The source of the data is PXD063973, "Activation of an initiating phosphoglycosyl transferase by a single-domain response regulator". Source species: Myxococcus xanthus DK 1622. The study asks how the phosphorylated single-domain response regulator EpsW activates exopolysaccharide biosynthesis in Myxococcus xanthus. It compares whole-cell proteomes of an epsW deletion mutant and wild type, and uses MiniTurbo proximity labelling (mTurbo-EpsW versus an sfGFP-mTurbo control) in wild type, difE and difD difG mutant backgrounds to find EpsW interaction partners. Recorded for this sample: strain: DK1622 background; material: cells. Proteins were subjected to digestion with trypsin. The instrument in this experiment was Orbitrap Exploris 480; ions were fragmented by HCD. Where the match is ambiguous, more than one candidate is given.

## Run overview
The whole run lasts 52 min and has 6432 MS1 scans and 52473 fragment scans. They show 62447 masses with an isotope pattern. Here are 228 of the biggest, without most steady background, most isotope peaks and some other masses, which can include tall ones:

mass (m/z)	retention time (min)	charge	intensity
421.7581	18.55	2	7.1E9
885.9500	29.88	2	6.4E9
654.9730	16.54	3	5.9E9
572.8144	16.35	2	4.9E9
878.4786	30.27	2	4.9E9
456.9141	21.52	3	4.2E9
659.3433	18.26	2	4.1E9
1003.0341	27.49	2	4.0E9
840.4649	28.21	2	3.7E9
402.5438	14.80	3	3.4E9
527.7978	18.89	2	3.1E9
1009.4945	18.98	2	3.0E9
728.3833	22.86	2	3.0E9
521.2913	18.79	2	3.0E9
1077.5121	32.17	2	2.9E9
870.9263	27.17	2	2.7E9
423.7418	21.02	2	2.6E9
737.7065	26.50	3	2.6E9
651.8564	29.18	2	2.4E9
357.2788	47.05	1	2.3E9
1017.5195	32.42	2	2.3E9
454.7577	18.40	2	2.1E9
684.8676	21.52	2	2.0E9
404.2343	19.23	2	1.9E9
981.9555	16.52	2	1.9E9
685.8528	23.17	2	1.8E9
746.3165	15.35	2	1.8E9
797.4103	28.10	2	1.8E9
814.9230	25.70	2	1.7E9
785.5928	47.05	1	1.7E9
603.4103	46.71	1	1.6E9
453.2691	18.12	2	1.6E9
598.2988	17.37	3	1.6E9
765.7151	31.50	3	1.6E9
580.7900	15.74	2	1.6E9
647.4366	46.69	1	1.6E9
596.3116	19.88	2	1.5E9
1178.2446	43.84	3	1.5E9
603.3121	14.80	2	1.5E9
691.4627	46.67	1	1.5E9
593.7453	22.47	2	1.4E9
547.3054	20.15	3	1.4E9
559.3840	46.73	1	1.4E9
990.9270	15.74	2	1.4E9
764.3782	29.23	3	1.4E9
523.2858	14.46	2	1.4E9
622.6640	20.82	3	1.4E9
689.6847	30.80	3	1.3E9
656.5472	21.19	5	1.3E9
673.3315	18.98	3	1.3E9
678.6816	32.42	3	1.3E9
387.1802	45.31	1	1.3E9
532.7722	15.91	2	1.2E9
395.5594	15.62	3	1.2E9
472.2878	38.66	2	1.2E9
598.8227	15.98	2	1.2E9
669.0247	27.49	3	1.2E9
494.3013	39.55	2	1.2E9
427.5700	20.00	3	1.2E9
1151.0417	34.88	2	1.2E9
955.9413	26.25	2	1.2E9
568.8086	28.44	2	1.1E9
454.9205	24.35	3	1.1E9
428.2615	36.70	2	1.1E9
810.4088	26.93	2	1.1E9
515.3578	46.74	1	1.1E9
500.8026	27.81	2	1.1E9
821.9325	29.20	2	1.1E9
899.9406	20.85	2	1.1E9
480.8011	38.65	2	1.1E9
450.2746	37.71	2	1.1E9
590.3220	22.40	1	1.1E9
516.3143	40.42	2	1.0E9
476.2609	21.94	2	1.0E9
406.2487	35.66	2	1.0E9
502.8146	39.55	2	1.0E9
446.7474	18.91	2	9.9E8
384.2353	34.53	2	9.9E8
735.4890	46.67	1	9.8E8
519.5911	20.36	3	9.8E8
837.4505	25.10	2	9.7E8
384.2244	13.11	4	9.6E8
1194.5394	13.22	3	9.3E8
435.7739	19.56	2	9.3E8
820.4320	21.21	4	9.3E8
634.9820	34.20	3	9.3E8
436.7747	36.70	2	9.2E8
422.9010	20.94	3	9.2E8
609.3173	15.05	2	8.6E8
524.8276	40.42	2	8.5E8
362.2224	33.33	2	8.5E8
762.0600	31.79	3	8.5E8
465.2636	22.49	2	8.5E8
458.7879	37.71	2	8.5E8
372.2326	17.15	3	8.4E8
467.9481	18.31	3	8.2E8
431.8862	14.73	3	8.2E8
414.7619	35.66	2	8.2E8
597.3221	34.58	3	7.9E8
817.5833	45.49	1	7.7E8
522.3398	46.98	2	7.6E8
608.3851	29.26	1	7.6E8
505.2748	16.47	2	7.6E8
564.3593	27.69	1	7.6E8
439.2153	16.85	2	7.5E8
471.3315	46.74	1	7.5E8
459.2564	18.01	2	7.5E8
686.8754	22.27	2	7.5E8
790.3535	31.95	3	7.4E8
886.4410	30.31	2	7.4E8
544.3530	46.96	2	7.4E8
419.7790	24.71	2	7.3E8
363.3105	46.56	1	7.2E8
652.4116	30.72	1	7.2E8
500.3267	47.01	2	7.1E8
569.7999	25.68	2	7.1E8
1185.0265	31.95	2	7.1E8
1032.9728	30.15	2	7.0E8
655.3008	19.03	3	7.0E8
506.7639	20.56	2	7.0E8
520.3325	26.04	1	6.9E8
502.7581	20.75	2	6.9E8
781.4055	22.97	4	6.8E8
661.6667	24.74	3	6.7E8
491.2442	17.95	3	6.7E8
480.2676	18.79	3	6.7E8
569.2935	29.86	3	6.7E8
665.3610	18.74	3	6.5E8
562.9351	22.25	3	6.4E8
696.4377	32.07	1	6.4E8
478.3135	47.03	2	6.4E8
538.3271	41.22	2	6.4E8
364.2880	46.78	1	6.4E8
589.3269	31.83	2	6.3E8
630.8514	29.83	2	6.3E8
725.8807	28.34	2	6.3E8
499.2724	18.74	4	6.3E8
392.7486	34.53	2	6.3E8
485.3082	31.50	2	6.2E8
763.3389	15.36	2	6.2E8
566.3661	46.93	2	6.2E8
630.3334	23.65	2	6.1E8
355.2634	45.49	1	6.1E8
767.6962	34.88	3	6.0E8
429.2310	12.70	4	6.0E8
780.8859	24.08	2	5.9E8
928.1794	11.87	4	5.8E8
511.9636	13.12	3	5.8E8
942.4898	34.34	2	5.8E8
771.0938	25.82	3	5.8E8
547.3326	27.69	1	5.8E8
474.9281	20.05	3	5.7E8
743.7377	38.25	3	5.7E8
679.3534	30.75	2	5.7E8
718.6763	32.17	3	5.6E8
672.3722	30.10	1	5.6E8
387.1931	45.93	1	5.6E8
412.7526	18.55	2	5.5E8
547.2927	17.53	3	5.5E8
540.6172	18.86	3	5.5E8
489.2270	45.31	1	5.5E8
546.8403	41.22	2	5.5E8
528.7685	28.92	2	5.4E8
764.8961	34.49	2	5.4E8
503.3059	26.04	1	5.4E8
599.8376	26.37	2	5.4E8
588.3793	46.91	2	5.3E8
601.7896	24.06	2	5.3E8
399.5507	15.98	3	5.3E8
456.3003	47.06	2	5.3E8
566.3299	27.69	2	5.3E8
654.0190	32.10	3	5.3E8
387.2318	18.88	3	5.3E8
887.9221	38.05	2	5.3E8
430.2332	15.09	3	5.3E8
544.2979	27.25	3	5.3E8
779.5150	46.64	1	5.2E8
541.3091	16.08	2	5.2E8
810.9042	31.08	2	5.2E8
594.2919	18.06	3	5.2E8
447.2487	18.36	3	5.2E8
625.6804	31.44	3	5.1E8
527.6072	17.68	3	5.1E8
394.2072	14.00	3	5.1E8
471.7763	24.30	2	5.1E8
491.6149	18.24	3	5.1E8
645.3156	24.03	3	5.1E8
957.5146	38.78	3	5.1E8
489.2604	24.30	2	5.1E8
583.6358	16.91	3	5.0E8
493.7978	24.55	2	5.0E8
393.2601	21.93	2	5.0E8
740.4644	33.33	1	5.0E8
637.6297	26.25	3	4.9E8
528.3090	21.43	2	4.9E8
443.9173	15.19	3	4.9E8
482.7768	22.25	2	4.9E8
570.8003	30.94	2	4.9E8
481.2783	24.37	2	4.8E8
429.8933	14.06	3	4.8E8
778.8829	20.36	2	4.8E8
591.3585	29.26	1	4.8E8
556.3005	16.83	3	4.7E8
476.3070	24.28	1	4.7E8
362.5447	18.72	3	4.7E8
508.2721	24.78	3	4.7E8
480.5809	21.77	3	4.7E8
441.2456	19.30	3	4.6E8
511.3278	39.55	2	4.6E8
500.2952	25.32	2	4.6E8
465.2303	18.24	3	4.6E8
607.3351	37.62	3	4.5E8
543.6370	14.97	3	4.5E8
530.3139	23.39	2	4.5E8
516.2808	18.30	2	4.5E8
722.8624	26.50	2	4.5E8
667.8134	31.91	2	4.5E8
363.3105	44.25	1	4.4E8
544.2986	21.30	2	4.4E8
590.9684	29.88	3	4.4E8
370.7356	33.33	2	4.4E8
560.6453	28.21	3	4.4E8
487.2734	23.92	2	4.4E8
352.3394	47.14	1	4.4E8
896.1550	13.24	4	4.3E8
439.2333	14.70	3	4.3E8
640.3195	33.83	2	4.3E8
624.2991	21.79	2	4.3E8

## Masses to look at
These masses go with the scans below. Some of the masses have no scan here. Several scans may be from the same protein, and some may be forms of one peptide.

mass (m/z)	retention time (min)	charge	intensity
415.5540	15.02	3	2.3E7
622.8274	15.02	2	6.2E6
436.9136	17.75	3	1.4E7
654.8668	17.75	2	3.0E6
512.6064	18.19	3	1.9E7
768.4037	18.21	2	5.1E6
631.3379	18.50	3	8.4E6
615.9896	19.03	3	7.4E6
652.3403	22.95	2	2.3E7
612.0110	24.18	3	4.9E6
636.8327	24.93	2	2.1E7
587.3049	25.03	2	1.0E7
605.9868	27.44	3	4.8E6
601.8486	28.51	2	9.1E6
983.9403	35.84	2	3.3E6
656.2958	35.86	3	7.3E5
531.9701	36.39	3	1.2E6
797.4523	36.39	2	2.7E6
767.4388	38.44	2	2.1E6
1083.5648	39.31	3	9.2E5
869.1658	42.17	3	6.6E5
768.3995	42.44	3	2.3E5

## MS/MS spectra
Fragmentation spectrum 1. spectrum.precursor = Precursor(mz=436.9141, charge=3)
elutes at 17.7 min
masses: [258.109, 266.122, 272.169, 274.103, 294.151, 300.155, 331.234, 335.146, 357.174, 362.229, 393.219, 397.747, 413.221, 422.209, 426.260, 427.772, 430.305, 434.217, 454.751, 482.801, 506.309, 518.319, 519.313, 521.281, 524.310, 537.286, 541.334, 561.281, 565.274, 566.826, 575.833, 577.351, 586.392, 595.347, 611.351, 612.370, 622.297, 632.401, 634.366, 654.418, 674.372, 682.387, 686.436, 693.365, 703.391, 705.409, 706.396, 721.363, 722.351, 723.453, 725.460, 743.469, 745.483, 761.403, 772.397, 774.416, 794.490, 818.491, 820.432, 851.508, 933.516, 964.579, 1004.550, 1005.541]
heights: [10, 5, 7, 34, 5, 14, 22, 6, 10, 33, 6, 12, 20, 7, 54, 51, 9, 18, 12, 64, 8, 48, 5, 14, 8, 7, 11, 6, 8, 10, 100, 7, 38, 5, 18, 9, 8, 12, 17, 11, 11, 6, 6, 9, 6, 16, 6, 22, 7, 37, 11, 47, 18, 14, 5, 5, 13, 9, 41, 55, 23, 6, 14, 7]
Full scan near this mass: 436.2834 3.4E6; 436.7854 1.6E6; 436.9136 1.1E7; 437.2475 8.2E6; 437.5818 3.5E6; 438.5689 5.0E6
Annotation:
y3+: 331.234
y4+: 430.305
y6+: 586.392
y7+: 723.453
y7++: 362.229
y8+: 794.490
y8++: 397.747
y9+: 851.508
y9++: 426.260
y10++: 482.801
y11++: 518.319
y12++: 575.833
y13++: 611.351
b3+: 274.103
y12-H2O++: 566.826
b12-H2O++: 537.286
internal ADA: 258.109
internal GAH: 266.122
internal DAL: 300.155
internal DALG: 357.174
ID: SADALGAHGVVIAK (high, 99%)

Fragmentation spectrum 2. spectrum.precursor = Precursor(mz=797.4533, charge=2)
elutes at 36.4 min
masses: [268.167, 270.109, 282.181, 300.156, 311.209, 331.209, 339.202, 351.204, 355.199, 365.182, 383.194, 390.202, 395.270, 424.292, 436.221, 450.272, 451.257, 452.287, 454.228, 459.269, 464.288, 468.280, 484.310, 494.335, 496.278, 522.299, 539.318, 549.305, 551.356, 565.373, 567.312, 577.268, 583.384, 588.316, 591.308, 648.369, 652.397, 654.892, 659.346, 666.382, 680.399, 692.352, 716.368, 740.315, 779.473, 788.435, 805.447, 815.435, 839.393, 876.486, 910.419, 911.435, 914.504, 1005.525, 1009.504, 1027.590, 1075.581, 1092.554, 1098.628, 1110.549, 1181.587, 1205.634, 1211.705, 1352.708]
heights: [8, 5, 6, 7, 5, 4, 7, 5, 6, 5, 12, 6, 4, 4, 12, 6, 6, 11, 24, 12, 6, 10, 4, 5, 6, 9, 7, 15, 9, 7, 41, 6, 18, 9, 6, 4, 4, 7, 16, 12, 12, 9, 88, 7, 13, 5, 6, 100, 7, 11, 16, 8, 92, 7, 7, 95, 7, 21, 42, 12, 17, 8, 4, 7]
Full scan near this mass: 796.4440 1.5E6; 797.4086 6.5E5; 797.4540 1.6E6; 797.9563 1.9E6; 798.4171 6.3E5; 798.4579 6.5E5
Annotation:
y3+: 331.209
y5+: 459.269
y6+: 588.316
y7+: 659.346
y8+: 716.368
y9+: 815.435
y10+: 914.504
y11+: 1027.590
y12+: 1098.628
y13+: 1211.705
y14++: 654.892
b4+: 383.194
b5+: 496.278
b6+: 567.312
b7+: 680.399
b8+: 779.473
b4-H2O+: 365.182
b6-H2O+: 549.305
a4+: 355.199
a5+: 468.280
a6+: 539.318
parent-H2O++: 788.435
internal GPL: 268.167
internal DGP: 270.109
internal PLA: 282.181
internal GPLA: 339.202
internal PLALV: 494.335
ID: LDGPLALVVGAEGAGVR (high, 99%)

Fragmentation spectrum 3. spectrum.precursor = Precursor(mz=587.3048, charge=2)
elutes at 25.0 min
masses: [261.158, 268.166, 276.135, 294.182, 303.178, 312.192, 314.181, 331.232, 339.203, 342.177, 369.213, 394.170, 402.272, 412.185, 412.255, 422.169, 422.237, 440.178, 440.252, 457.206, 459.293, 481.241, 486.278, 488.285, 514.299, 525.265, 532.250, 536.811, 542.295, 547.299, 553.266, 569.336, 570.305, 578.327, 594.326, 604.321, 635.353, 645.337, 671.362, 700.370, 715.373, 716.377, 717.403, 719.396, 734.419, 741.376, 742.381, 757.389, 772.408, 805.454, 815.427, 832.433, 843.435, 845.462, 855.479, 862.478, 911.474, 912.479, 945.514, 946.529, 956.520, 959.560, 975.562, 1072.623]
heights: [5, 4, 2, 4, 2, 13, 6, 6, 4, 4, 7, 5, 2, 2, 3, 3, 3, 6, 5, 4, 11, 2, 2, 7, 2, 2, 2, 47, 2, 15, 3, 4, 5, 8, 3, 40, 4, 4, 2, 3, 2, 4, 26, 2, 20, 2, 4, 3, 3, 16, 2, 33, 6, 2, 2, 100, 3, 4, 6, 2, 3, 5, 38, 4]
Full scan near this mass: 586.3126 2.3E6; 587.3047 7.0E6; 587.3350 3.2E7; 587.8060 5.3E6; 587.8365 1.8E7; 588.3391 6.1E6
Annotation:
y2+: 303.178
y4+: 547.299
y5+: 604.321
y6+: 717.403
y7+: 832.433
y8+: 945.514
b4+: 342.177
b5+: 457.206
b5-NH3+: 440.178
b6-NH3+: 553.266
a4+: 314.181
internal LGP: 268.166
ID: GGNLDLGPFQR (high, 99%)
Likely also present: TPIGAFQGALAK (2+, m/z 587.33): b3+ 312.192, y3+ 331.232, b4+ 369.213, y4+ 402.272, b5+ 440.252, y5+ 459.293, b7+ 715.373, y7+ 734.419, y8+ 805.454, b9+ 843.435, y9+ 862.478, b10+ 956.520, y10+ 975.562, y11+ 1072.623

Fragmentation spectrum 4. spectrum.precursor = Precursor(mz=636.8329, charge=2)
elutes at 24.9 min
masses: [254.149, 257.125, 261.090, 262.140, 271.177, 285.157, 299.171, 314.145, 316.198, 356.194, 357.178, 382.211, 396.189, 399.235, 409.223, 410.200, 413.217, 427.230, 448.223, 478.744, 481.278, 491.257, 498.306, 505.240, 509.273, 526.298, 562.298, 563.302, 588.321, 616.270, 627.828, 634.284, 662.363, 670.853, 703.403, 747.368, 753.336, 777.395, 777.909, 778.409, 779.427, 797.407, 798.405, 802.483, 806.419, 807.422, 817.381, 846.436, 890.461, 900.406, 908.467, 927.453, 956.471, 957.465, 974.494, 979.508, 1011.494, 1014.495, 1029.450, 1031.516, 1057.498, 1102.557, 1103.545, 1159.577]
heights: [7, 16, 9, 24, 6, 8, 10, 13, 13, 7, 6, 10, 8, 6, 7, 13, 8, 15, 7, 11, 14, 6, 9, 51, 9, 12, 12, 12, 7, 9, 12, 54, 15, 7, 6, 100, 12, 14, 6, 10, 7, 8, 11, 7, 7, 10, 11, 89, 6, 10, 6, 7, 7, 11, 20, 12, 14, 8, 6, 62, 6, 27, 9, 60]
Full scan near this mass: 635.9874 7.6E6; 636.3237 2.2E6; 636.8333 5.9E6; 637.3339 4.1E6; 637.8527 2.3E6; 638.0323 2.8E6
Annotation:
y2+: 262.140
y3+: 448.223
y4+: 505.240
y5+: 634.284
y6+: 747.368
y7+: 846.436
y8+: 974.494
y9+: 1031.516
y10+: 1102.557
y11+: 1159.577
b4+: 299.171
b5+: 427.230
b6+: 526.298
y5-H2O+: 616.270
y8-NH3+: 957.465
y8-H2O++: 478.744
y9-NH3+: 1014.495
b5-H2O+: 409.223
b5-NH3+: 410.200
b6-NH3+: 509.273
a4+: 271.177
a5+: 399.235
a6+: 498.306
parent-H2O++: 627.828
internal AGQ: 257.125
internal GQV: 285.157
internal GAGQ: 314.145
internal AGQV: 356.194
ID: LGAGQVIEGWDK (high, 99%)

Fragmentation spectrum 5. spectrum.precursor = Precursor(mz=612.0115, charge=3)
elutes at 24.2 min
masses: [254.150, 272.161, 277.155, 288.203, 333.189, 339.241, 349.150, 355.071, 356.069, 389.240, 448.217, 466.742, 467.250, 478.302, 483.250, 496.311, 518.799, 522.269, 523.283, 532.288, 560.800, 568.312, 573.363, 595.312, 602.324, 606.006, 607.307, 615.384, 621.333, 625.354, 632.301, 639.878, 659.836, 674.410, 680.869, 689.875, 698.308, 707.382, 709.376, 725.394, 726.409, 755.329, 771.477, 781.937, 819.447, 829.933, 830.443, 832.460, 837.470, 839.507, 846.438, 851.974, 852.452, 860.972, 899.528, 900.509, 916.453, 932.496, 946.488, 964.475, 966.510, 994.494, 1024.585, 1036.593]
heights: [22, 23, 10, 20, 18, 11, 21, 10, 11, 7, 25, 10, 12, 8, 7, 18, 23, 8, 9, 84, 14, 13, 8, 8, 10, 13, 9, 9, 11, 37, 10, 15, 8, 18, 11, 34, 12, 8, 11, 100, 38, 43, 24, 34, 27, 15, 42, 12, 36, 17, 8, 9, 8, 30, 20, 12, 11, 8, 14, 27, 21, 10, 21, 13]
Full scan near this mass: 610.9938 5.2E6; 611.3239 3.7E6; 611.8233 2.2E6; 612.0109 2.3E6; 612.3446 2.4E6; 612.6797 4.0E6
Annotation:
y2+: 288.203
y5+: 615.384
y7+: 771.477
y8+: 899.528
y9+: 1036.593
y9++: 518.799
y12++: 625.354
y13++: 689.875
y14++: 725.394
y15++: 781.937
y16++: 832.460
y17++: 860.972
b3+: 272.161
y13-H2O++: 680.869
y17-H2O++: 851.974
y17-NH3++: 852.452
b3-H2O+: 254.150
parent-H2O+++: 606.006
ID: LGTLAEGGVHQGVVVELR (high, 99%)

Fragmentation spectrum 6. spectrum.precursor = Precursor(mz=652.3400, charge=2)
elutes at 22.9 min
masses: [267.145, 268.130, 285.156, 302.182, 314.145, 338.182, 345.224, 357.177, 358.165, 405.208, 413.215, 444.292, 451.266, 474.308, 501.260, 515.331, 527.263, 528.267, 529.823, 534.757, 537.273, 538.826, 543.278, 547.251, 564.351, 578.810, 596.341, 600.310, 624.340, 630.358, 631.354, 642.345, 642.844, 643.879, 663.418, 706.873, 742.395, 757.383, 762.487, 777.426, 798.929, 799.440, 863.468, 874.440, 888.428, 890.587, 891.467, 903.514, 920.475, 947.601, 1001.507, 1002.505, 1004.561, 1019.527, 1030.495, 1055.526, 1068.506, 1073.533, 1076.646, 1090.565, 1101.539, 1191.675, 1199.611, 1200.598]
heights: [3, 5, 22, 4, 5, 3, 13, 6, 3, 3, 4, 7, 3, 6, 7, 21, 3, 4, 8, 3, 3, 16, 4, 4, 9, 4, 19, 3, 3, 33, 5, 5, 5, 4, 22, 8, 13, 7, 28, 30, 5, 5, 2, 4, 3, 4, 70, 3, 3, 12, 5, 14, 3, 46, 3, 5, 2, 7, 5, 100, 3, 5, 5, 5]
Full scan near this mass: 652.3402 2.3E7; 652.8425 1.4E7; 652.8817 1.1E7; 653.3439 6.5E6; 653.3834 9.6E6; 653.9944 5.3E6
Annotation:
y3+: 345.224
y4+: 444.292
y5+: 515.331
y6+: 630.358
y7+: 777.426
y8+: 891.467
y9+: 1019.527
y10+: 1090.565
b3+: 285.156
b4+: 413.215
b5+: 527.263
y8-NH3+: 874.440
y9-NH3+: 1002.505
y9-H2O++: 501.260
y10-NH3+: 1073.533
y10-NH3++: 537.273
b3-H2O+: 267.145
b3-NH3+: 268.130
internal AQN: 314.145
ID: NVAQNFDAVVAR (high, 99%)
Likely also present: IDEGKVVLLYR (2+, m/z 652.88): y2+ 338.182, y3+ 451.266, b5+ 543.278, y4+ 564.351, b6+ 642.345, y5+ 663.418, y6+ 762.487, y7+ 890.587, y8+ 947.601, y9+ 1076.646, y10+ 1191.675

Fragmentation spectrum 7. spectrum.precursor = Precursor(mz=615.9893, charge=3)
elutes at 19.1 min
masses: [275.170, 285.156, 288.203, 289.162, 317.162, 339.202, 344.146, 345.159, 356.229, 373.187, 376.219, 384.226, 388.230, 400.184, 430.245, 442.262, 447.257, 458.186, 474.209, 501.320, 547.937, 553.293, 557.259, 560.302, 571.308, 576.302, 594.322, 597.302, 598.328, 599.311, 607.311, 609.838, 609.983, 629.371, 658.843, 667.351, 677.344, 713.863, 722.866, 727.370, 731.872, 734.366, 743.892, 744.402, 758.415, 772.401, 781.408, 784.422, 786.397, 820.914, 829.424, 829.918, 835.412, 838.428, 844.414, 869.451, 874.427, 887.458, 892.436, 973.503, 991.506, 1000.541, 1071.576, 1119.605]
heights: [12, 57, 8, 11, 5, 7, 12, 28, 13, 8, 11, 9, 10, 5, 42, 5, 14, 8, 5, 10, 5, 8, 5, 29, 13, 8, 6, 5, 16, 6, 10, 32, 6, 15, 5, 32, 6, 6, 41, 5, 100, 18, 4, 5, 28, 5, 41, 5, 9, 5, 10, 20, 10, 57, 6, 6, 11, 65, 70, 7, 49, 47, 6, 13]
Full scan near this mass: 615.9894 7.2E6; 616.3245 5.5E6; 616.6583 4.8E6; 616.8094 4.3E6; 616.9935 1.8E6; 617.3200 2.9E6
Annotation:
y3+: 275.170
y4+: 376.219
y5+: 447.257
y6+: 576.302
y7+: 677.344
y8+: 734.366
y9+: 835.412
y10+: 892.436
y11+: 991.506
y12+: 1119.605
y12++: 560.302
y13++: 609.838
y14++: 667.351
y15++: 731.872
y16++: 781.408
y17++: 838.428
b3+: 285.156
b4+: 384.226
b7+: 727.370
b16++: 786.397
y10-H2O+: 874.427
y11-H2O+: 973.503
y14-NH3++: 658.843
y15-H2O++: 722.866
y16-H2O++: 772.401
y17-H2O++: 829.424
y17-NH3++: 829.918
a4+: 356.229
parent-H2O+++: 609.983
internal VED: 344.146
internal NVED: 458.186
ID: GLNVEDVKVGTGTEATAGK (high, 99%)

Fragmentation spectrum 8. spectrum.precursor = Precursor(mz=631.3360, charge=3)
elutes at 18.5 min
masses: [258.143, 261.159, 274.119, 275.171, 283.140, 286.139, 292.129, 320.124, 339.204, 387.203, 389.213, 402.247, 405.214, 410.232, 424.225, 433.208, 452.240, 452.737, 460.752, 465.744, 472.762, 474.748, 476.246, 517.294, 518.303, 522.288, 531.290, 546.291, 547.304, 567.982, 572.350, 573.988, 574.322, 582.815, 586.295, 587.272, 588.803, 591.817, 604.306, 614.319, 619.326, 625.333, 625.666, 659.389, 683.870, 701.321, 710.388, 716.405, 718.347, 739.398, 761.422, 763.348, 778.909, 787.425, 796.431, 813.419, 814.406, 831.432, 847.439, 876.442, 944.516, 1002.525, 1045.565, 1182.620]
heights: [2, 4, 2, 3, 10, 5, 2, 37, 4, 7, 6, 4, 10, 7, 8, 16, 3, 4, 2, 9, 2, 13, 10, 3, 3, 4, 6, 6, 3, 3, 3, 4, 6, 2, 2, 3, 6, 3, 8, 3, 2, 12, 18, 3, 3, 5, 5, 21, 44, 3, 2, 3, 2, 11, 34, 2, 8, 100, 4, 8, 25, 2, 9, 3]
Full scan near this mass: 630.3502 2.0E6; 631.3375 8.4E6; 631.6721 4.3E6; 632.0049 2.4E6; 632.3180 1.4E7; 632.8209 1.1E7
Annotation:
y4+: 402.247
y6+: 572.350
y7+: 659.389
y8+: 716.405
y9+: 831.432
y10+: 944.516
y10++: 472.762
y11+: 1045.565
y12+: 1182.620
y12++: 591.817
y14++: 683.870
y16++: 796.431
y17+++: 573.988
b7+: 710.388
b8+: 847.439
b8++: 424.225
b9++: 474.748
b10++: 531.290
b11++: 588.803
y9-H2O+: 813.419
y9-NH3+: 814.406
y12-H2O++: 582.815
y15-NH3++: 739.398
y16-H2O++: 787.425
b3-H2O+: 283.140
b9-H2O++: 465.744
b10-H2O++: 522.288
parent-H2O+++: 625.333
parent-NH3+++: 625.666
internal SGL: 258.143
internal LN[Deamidated]G: 286.139
internal PQL: 339.204
y17+++ isotope: 574.322
ID: GDKPQLAHTLN[Deamidated]GSGLAVGR (high, 99%)

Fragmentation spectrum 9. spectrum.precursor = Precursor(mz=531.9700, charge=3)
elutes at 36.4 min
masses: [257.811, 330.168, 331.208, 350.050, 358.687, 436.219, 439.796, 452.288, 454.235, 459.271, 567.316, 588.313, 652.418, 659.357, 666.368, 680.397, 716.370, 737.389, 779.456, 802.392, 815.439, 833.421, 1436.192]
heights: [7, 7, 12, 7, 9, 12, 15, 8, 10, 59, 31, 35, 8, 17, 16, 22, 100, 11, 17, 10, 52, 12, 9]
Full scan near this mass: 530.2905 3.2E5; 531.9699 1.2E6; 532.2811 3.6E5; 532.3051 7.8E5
Same neutral mass as scan 2, in a different charge state and at about the same time. Shared peaks include that scan's b7+, b8+, y3+, y5+, y6+, y7+, y8+ and y9+.
Annotation:
y3+: 331.208
y5+: 459.271
y6+: 588.313
y7+: 659.357
y8+: 716.370
y8++: 358.687
y9+: 815.439
b6+: 567.316
b7+: 680.397
b8+: 779.456
ID: LDGPLALVVGAEGAGVR (high, 99%)

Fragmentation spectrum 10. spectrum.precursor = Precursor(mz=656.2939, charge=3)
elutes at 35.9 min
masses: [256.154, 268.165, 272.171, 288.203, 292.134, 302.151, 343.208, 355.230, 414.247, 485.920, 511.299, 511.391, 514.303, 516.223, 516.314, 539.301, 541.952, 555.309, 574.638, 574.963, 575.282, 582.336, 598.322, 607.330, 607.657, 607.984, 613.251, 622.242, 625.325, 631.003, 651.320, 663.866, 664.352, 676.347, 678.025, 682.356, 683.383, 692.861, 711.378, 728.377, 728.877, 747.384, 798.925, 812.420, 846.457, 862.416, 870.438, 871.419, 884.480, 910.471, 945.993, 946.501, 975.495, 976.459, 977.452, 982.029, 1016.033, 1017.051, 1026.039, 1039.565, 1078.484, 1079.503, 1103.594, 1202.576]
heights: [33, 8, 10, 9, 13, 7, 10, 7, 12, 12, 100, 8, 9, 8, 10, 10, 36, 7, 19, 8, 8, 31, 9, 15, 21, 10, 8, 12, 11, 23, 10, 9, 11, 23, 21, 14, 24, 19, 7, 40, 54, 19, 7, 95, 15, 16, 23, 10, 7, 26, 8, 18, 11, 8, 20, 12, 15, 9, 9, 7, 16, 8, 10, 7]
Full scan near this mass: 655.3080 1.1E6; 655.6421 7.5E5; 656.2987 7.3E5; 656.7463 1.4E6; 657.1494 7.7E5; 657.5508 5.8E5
Annotation:
y2+: 288.203
y4+: 516.314
y5+: 676.347
y6+: 747.384
y7+: 862.416
y8+: 977.452
y9+: 1078.484
ID: SLDELEAMTDDAC[Carbamidomethyl]DILR (fairly high, 90%)

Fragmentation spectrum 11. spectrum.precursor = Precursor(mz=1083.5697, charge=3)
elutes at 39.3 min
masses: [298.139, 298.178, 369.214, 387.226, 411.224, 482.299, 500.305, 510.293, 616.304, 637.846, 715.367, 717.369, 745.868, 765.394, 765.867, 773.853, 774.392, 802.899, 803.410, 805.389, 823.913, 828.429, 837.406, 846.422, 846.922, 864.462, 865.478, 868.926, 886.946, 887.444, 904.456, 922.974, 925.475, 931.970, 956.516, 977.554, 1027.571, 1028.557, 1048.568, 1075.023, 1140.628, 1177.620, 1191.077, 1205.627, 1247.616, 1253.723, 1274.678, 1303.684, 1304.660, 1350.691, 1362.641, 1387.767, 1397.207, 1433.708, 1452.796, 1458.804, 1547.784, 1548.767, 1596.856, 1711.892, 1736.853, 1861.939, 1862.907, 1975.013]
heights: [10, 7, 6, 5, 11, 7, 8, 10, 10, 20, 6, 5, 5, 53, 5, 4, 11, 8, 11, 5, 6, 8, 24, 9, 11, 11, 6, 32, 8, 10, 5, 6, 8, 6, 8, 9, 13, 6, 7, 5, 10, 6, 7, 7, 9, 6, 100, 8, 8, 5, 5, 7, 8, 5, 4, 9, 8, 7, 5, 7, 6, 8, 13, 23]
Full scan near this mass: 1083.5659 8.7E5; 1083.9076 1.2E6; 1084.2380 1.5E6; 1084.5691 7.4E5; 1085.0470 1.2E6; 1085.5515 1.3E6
Annotation:
y7+: 765.394
y8+: 864.462
y9+: 977.554
y10+: 1048.568
y11+: 1177.620
y12+: 1274.678
y12++: 637.846
y13+: 1387.767
y14+: 1458.804
b4+: 387.226
b5+: 500.305
b11+: 1303.684
b13+: 1547.784
b13++: 774.392
b14++: 802.899
b15++: 846.422
b17+: 1861.939
b18+: 1975.013
b3-H2O+: 298.178
b4-H2O+: 369.214
b5-H2O+: 482.299
b13-NH3++: 765.867
b15-H2O++: 837.406
b16-H2O++: 886.946
b16-NH3++: 887.444
internal PEA: 298.139
internal AIPE: 411.224
internal PEALV: 510.293
b15++ isotope: 846.922
ID: TTIAILENYQREDGSVAIPEALVPYMGGLK (fairly high, 90%)
Likely also present: GEGLVDGSQALLAQLVSADAPR (2+, m/z 1084.07): y6+ 616.304, y9+ 956.516, y12+ 1253.723, y17+ 1711.892

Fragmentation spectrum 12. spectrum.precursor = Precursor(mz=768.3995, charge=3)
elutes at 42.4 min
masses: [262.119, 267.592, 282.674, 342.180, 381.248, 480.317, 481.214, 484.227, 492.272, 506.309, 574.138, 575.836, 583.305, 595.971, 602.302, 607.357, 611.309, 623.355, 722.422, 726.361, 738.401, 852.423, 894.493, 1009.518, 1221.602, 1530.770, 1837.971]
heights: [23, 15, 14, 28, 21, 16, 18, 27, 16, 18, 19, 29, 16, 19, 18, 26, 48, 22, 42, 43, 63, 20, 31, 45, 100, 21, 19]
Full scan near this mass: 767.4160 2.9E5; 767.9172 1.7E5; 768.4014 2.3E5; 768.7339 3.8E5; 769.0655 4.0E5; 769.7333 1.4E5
Annotation:
y4+: 506.309
y5+: 607.357
y6+: 738.401
y8+: 894.493
y9+: 1009.518
y11+: 1221.602
y11++: 611.309
b3+: 342.180
b6+: 623.355
b7+: 722.422
y11-H2O++: 602.302
internal FN: 262.119
ID: VNQPALVVFNPDDGVMTALFR (fairly high, 90%)

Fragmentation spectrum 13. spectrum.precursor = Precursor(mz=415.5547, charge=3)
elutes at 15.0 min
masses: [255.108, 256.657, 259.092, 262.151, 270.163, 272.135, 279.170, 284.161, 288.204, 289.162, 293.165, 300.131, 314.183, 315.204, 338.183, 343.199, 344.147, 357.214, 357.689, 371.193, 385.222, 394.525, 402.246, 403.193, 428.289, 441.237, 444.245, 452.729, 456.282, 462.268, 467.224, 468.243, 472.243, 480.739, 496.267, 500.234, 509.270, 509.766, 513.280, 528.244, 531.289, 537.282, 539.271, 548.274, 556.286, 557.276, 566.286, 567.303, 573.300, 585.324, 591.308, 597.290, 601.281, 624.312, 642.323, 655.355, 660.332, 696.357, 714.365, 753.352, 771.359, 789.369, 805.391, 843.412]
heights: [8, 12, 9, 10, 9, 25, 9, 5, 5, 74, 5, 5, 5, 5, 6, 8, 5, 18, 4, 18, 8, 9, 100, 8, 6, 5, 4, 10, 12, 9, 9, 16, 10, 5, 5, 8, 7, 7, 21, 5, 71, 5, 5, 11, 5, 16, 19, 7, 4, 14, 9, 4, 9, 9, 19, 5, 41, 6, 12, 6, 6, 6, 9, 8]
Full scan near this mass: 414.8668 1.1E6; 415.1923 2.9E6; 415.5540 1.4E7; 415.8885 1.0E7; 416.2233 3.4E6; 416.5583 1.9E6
Annotation:
y2+: 289.162
y3+: 402.246
y4+: 531.289
y5+: 660.332
y6+: 789.369
y9++: 566.286
b3+: 357.214
b4+: 456.282
b5+: 585.324
b5++: 293.165
b6+: 714.365
b6++: 357.689
b7+: 843.412
y2-NH3+: 272.135
y3-NH3+: 385.222
y4-H2O+: 513.280
y5-H2O+: 642.323
y6-H2O+: 771.359
y9-H2O++: 557.276
b5-H2O++: 284.161
b6-H2O+: 696.357
a4+: 428.289
internal EE: 259.092
internal KDV: 343.199
internal DVE: 344.147
internal KDVE: 472.243
ID: LKDVEEELNR (high, 99%)

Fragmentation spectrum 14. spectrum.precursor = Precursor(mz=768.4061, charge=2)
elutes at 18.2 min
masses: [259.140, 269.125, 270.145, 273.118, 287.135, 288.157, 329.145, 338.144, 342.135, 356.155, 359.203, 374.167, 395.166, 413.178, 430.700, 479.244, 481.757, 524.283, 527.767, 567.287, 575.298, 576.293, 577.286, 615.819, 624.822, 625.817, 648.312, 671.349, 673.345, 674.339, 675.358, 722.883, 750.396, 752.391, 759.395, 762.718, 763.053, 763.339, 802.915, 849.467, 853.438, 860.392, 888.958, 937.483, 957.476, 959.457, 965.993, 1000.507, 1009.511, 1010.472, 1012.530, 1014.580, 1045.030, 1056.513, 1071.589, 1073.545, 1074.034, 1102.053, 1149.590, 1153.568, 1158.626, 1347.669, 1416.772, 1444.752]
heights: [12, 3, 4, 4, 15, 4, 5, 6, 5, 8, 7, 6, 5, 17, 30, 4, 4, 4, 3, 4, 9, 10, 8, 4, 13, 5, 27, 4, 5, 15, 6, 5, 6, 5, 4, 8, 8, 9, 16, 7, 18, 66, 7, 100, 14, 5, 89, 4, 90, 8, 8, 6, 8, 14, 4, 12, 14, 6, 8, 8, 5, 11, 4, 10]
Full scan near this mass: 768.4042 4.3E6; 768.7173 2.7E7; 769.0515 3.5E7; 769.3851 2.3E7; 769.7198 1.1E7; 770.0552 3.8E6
Annotation:
y5+: 479.244
y8+: 750.396
y9+: 849.467
y10+: 1012.530
y11+: 1149.590
y11++: 575.298
y12++: 624.822
y13++: 675.358
b3+: 288.157
b5+: 524.283
b11+: 1158.626
y12-H2O++: 615.819
b3-H2O+: 270.145
parent-H2O++: 759.395
ID: SVTVHYVGTLTSGSK (fairly high, 90%)
Likely also present: TGGASGPATTRPPPPVPDSAMPSR (3+, m/z 768.72): b4+ 287.135, y3+ 359.203, b5+ 374.167, y6+ 648.312, y7+ 763.339, y8+ 860.392, b11+ 957.476, y9+ 959.457, y10+ 1056.513, y11+ 1153.568, y13+ 1347.669, b16+ 1444.752

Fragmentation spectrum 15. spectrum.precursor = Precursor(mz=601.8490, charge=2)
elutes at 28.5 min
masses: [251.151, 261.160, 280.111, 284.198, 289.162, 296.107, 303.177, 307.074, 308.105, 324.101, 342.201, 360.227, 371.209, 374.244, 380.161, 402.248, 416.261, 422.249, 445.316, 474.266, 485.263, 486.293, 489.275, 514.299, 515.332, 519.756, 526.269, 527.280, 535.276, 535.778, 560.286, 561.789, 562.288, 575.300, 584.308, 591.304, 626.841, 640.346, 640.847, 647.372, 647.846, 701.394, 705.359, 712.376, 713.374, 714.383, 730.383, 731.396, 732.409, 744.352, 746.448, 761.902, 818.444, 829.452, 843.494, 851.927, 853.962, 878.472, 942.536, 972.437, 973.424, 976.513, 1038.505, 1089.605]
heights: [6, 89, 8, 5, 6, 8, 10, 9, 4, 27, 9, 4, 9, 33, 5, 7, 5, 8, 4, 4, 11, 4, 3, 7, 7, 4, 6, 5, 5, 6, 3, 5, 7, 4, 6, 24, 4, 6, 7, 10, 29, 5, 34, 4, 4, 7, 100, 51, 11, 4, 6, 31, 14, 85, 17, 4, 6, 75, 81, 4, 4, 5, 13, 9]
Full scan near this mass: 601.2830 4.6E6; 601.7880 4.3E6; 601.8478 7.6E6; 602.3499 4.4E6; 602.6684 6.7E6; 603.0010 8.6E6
Annotation:
y3+: 303.177
y4+: 416.261
y7+: 730.383
y8+: 829.452
y9+: 942.536
y10+: 1089.605
b2+: 261.160
b3+: 374.244
y7-H2O+: 712.376
internal LVE: 342.201
internal FLV: 360.227
ID: LFLVEGQLGAR (high, 99%)
Likely also present: YC[Carbamidomethyl]FESLLNR (2+, m/z 601.29): y2+ 289.162, b2+ 324.101, y3+ 402.248, y4+ 515.332, y7+ 878.472, y8+ 1038.505

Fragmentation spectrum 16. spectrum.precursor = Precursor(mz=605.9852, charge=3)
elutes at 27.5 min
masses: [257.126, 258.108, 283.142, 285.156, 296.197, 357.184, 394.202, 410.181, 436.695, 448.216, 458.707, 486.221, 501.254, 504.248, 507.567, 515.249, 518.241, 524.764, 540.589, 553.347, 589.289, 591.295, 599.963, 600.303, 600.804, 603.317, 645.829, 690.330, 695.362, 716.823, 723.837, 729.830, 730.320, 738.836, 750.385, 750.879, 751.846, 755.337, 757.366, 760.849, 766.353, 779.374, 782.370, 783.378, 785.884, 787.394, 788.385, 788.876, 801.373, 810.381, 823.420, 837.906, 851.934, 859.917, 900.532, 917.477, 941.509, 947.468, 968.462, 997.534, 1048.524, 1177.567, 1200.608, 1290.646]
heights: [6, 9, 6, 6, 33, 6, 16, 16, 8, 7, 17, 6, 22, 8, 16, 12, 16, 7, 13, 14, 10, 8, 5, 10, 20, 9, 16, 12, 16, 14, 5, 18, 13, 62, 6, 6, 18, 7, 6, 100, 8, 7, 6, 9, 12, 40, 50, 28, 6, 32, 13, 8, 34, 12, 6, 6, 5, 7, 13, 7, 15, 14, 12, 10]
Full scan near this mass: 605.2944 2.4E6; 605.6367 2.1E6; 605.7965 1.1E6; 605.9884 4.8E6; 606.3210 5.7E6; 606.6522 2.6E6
Compared with scan 4, the neutral mass is about 543.28 Da heavier. Shifted by that mass: that scan's y4+ to 1048.524 (y10+ here), y5+ to 1177.567 (y11+ here), y6+ to 1290.646 (y12+ here).
Annotation:
y10+: 1048.524
y10++: 524.764
y11+: 1177.567
y11++: 589.289
y12+: 1290.646
y12++: 645.829
y13++: 695.362
y16++: 823.420
y17++: 851.934
y14-H2O++: 750.385
y14-NH3++: 750.879
internal AGQ: 257.126
internal GQV: 285.156
ID: LGAGQVIEGWDKGVAGMK (fairly high, 90%)

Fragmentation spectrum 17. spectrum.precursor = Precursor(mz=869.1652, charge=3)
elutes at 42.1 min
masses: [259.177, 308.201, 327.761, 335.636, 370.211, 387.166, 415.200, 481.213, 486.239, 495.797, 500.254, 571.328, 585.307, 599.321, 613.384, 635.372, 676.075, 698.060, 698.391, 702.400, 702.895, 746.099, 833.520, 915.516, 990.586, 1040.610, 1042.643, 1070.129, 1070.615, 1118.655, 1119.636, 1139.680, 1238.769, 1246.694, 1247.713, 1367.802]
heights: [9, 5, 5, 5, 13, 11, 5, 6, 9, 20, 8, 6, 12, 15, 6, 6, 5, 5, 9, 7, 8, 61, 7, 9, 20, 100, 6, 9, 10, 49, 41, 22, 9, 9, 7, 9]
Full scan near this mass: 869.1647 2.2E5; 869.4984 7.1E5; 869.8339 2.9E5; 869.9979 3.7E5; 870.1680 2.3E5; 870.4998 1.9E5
Annotation:
y9+: 990.586
y9++: 495.797
y13++: 702.400
y17++: 915.516
y20++: 1070.129
y21++: 1118.655
b4+: 370.211
internal PPL: 308.201
y13++ isotope: 702.895
ID: ALGQPPLVVVLDGIQDPHNLGAIIR (low, 60%)

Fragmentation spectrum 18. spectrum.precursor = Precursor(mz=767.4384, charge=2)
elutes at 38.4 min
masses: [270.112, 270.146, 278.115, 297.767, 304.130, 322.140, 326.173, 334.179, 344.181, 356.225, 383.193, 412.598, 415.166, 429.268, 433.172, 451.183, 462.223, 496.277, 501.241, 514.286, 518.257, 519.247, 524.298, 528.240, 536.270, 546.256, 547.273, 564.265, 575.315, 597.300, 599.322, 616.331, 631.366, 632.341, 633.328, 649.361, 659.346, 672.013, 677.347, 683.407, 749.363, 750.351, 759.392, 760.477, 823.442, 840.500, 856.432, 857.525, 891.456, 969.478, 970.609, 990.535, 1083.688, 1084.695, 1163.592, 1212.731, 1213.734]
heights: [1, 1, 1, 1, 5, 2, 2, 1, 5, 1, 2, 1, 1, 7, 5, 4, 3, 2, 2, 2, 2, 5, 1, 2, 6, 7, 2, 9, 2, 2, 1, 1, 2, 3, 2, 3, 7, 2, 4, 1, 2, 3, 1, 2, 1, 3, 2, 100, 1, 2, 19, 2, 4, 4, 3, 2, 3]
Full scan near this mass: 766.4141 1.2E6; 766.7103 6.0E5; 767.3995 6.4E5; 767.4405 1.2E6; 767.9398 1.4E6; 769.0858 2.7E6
Annotation:
y6+: 760.477
y7+: 857.525
y7++: 429.268
y8+: 970.609
y9+: 1083.688
y10+: 1212.731
b3+: 322.140
b4+: 451.183
b5+: 564.265
b6+: 677.347
y7-NH3+: 840.500
b3-H2O+: 304.130
b4-H2O+: 433.172
b5-H2O+: 546.256
b6-H2O+: 659.346
a5+: 536.270
a6+: 649.361
internal TEL-H2O: 326.173
internal TEL: 344.181
y9+ isotope: 1084.695
y10+ isotope: 1213.734
ID: GYTELLPPYLVLR (fairly high, 90%)

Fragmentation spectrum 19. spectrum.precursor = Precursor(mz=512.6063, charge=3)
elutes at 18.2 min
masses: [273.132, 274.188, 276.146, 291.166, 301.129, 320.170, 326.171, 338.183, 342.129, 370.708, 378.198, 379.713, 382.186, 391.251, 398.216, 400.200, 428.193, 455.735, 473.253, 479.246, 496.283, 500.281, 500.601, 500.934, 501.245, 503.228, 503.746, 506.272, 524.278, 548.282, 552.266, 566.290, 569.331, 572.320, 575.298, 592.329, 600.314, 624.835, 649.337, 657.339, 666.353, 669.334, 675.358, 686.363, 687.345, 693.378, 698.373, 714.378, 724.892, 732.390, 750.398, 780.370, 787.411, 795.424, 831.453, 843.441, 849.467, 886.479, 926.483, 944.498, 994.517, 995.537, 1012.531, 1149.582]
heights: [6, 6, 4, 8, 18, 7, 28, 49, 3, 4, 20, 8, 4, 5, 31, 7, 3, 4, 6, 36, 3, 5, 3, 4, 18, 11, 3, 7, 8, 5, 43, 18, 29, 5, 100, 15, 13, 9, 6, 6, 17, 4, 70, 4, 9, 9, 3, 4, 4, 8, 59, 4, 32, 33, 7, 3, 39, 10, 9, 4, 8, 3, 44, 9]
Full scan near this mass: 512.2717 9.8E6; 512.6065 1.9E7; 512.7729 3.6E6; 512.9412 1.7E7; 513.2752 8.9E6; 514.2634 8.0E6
The same neutral mass as scan 14, in a different charge state and at about the same time. Recurring here: that scan's y5+, y8+, y9+, y10+, y11+, y11++, y12++ and y13++.
Annotation:
y3+: 291.166
y4+: 378.198
y5+: 479.246
y6+: 592.329
y7+: 693.378
y8+: 750.398
y9+: 849.467
y10+: 1012.531
y11+: 1149.582
y11++: 575.298
y12++: 624.835
y13++: 675.358
y14++: 724.892
b5+: 524.278
b6+: 687.345
b8+: 843.441
y8-H2O+: 732.390
y9-H2O+: 831.453
y10-H2O+: 994.517
y11-H2O++: 566.290
y13-H2O++: 666.353
b5-H2O+: 506.272
b6-H2O+: 669.334
internal HY-CO: 273.132
internal HY: 301.129
internal VHY: 400.200
internal TVHY: 501.245
ID: SVTVHYVGTLTSGSK (high, 99%)
Likely also present: HVTWPEVR (2+, m/z 512.27): y2+ 274.188, b3+ 338.183, y4+ 500.281, y5+ 686.363, y6+ 787.411, y7+ 886.479

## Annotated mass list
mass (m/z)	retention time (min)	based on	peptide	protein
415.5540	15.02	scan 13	LKDVEEELNR	serS
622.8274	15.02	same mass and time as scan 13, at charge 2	LKDVEEELNR	serS
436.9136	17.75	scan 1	SADALGAHGVVIAK	RNA methyltransferase, TrmH family, group 3 (Q1D7V2)
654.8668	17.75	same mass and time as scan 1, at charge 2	SADALGAHGVVIAK	RNA methyltransferase, TrmH family, group 3 (Q1D7V2)
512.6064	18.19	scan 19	SVTVHYVGTLTSGSK	Peptidyl-prolyl cis-trans isomerase (Q1CXA7)
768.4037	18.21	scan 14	SVTVHYVGTLTSGSK	Peptidyl-prolyl cis-trans isomerase (Q1CXA7)
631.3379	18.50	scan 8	GDKPQLAHTLN[Deamidated]GSGLAVGR	serS
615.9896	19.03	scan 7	GLNVEDVKVGTGTEATAGK	Peptidyl-prolyl cis-trans isomerase (Q1CXA7)
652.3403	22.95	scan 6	NVAQNFDAVVAR	serS
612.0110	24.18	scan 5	LGTLAEGGVHQGVVVELR	RNA methyltransferase, TrmH family, group 3 (Q1D7V2)
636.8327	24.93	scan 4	LGAGQVIEGWDK	Peptidyl-prolyl cis-trans isomerase (Q1CXA7)
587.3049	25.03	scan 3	GGNLDLGPFQR	serS
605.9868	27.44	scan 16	LGAGQVIEGWDKGVAGMK	Peptidyl-prolyl cis-trans isomerase (Q1CXA7)
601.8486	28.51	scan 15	LFLVEGQLGAR	RNA methyltransferase, TrmH family, group 3 (Q1D7V2)
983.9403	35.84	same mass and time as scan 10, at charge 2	SLDELEAMTDDAC[Carbamidomethyl]DILR	serS
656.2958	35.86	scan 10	SLDELEAMTDDAC[Carbamidomethyl]DILR	serS
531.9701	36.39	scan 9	LDGPLALVVGAEGAGVR	RNA methyltransferase, TrmH family, group 3 (Q1D7V2)
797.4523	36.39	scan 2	LDGPLALVVGAEGAGVR	RNA methyltransferase, TrmH family, group 3 (Q1D7V2)
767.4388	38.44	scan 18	GYTELLPPYLVLR	serS
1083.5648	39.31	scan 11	TTIAILENYQREDGSVAIPEALVPYMGGLK	serS
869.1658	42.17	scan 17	ALGQPPLVVVLDGIQDPHNLGAIIR (uncertain)	RNA methyltransferase, TrmH family, group 3 (Q1D7V2), if the peptide is right
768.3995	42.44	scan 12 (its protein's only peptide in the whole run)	VNQPALVVFNPDDGVMTALFR	Tetratricopeptide repeat protein (Q1D835) (rests on one peptide)

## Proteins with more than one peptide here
- Scans 1, 2, 5, 9 and 15: 4 peptides of RNA methyltransferase, TrmH family, group 3 (MXAN_3063, Q1D7V2). These scans cover residues 57-67, 91-108, 149-162 and 221-237 of its 282 residues. Scan 17 may belong here too.
- Scans 3, 6, 8, 10, 11, 13 and 18: 7 peptides of Serine--tRNA ligase (serS, Q1DAZ4). These scans cover residues 6-17, 22-32, 90-99, 189-201, 295-311 and 373-421 of its 426 residues.
- Scans 4, 7, 14, 16 and 19: 4 peptides of Peptidyl-prolyl cis-trans isomerase (MXAN_6849, Q1CXA7). These scans cover residues 2-35 and 50-67 of its 107 residues.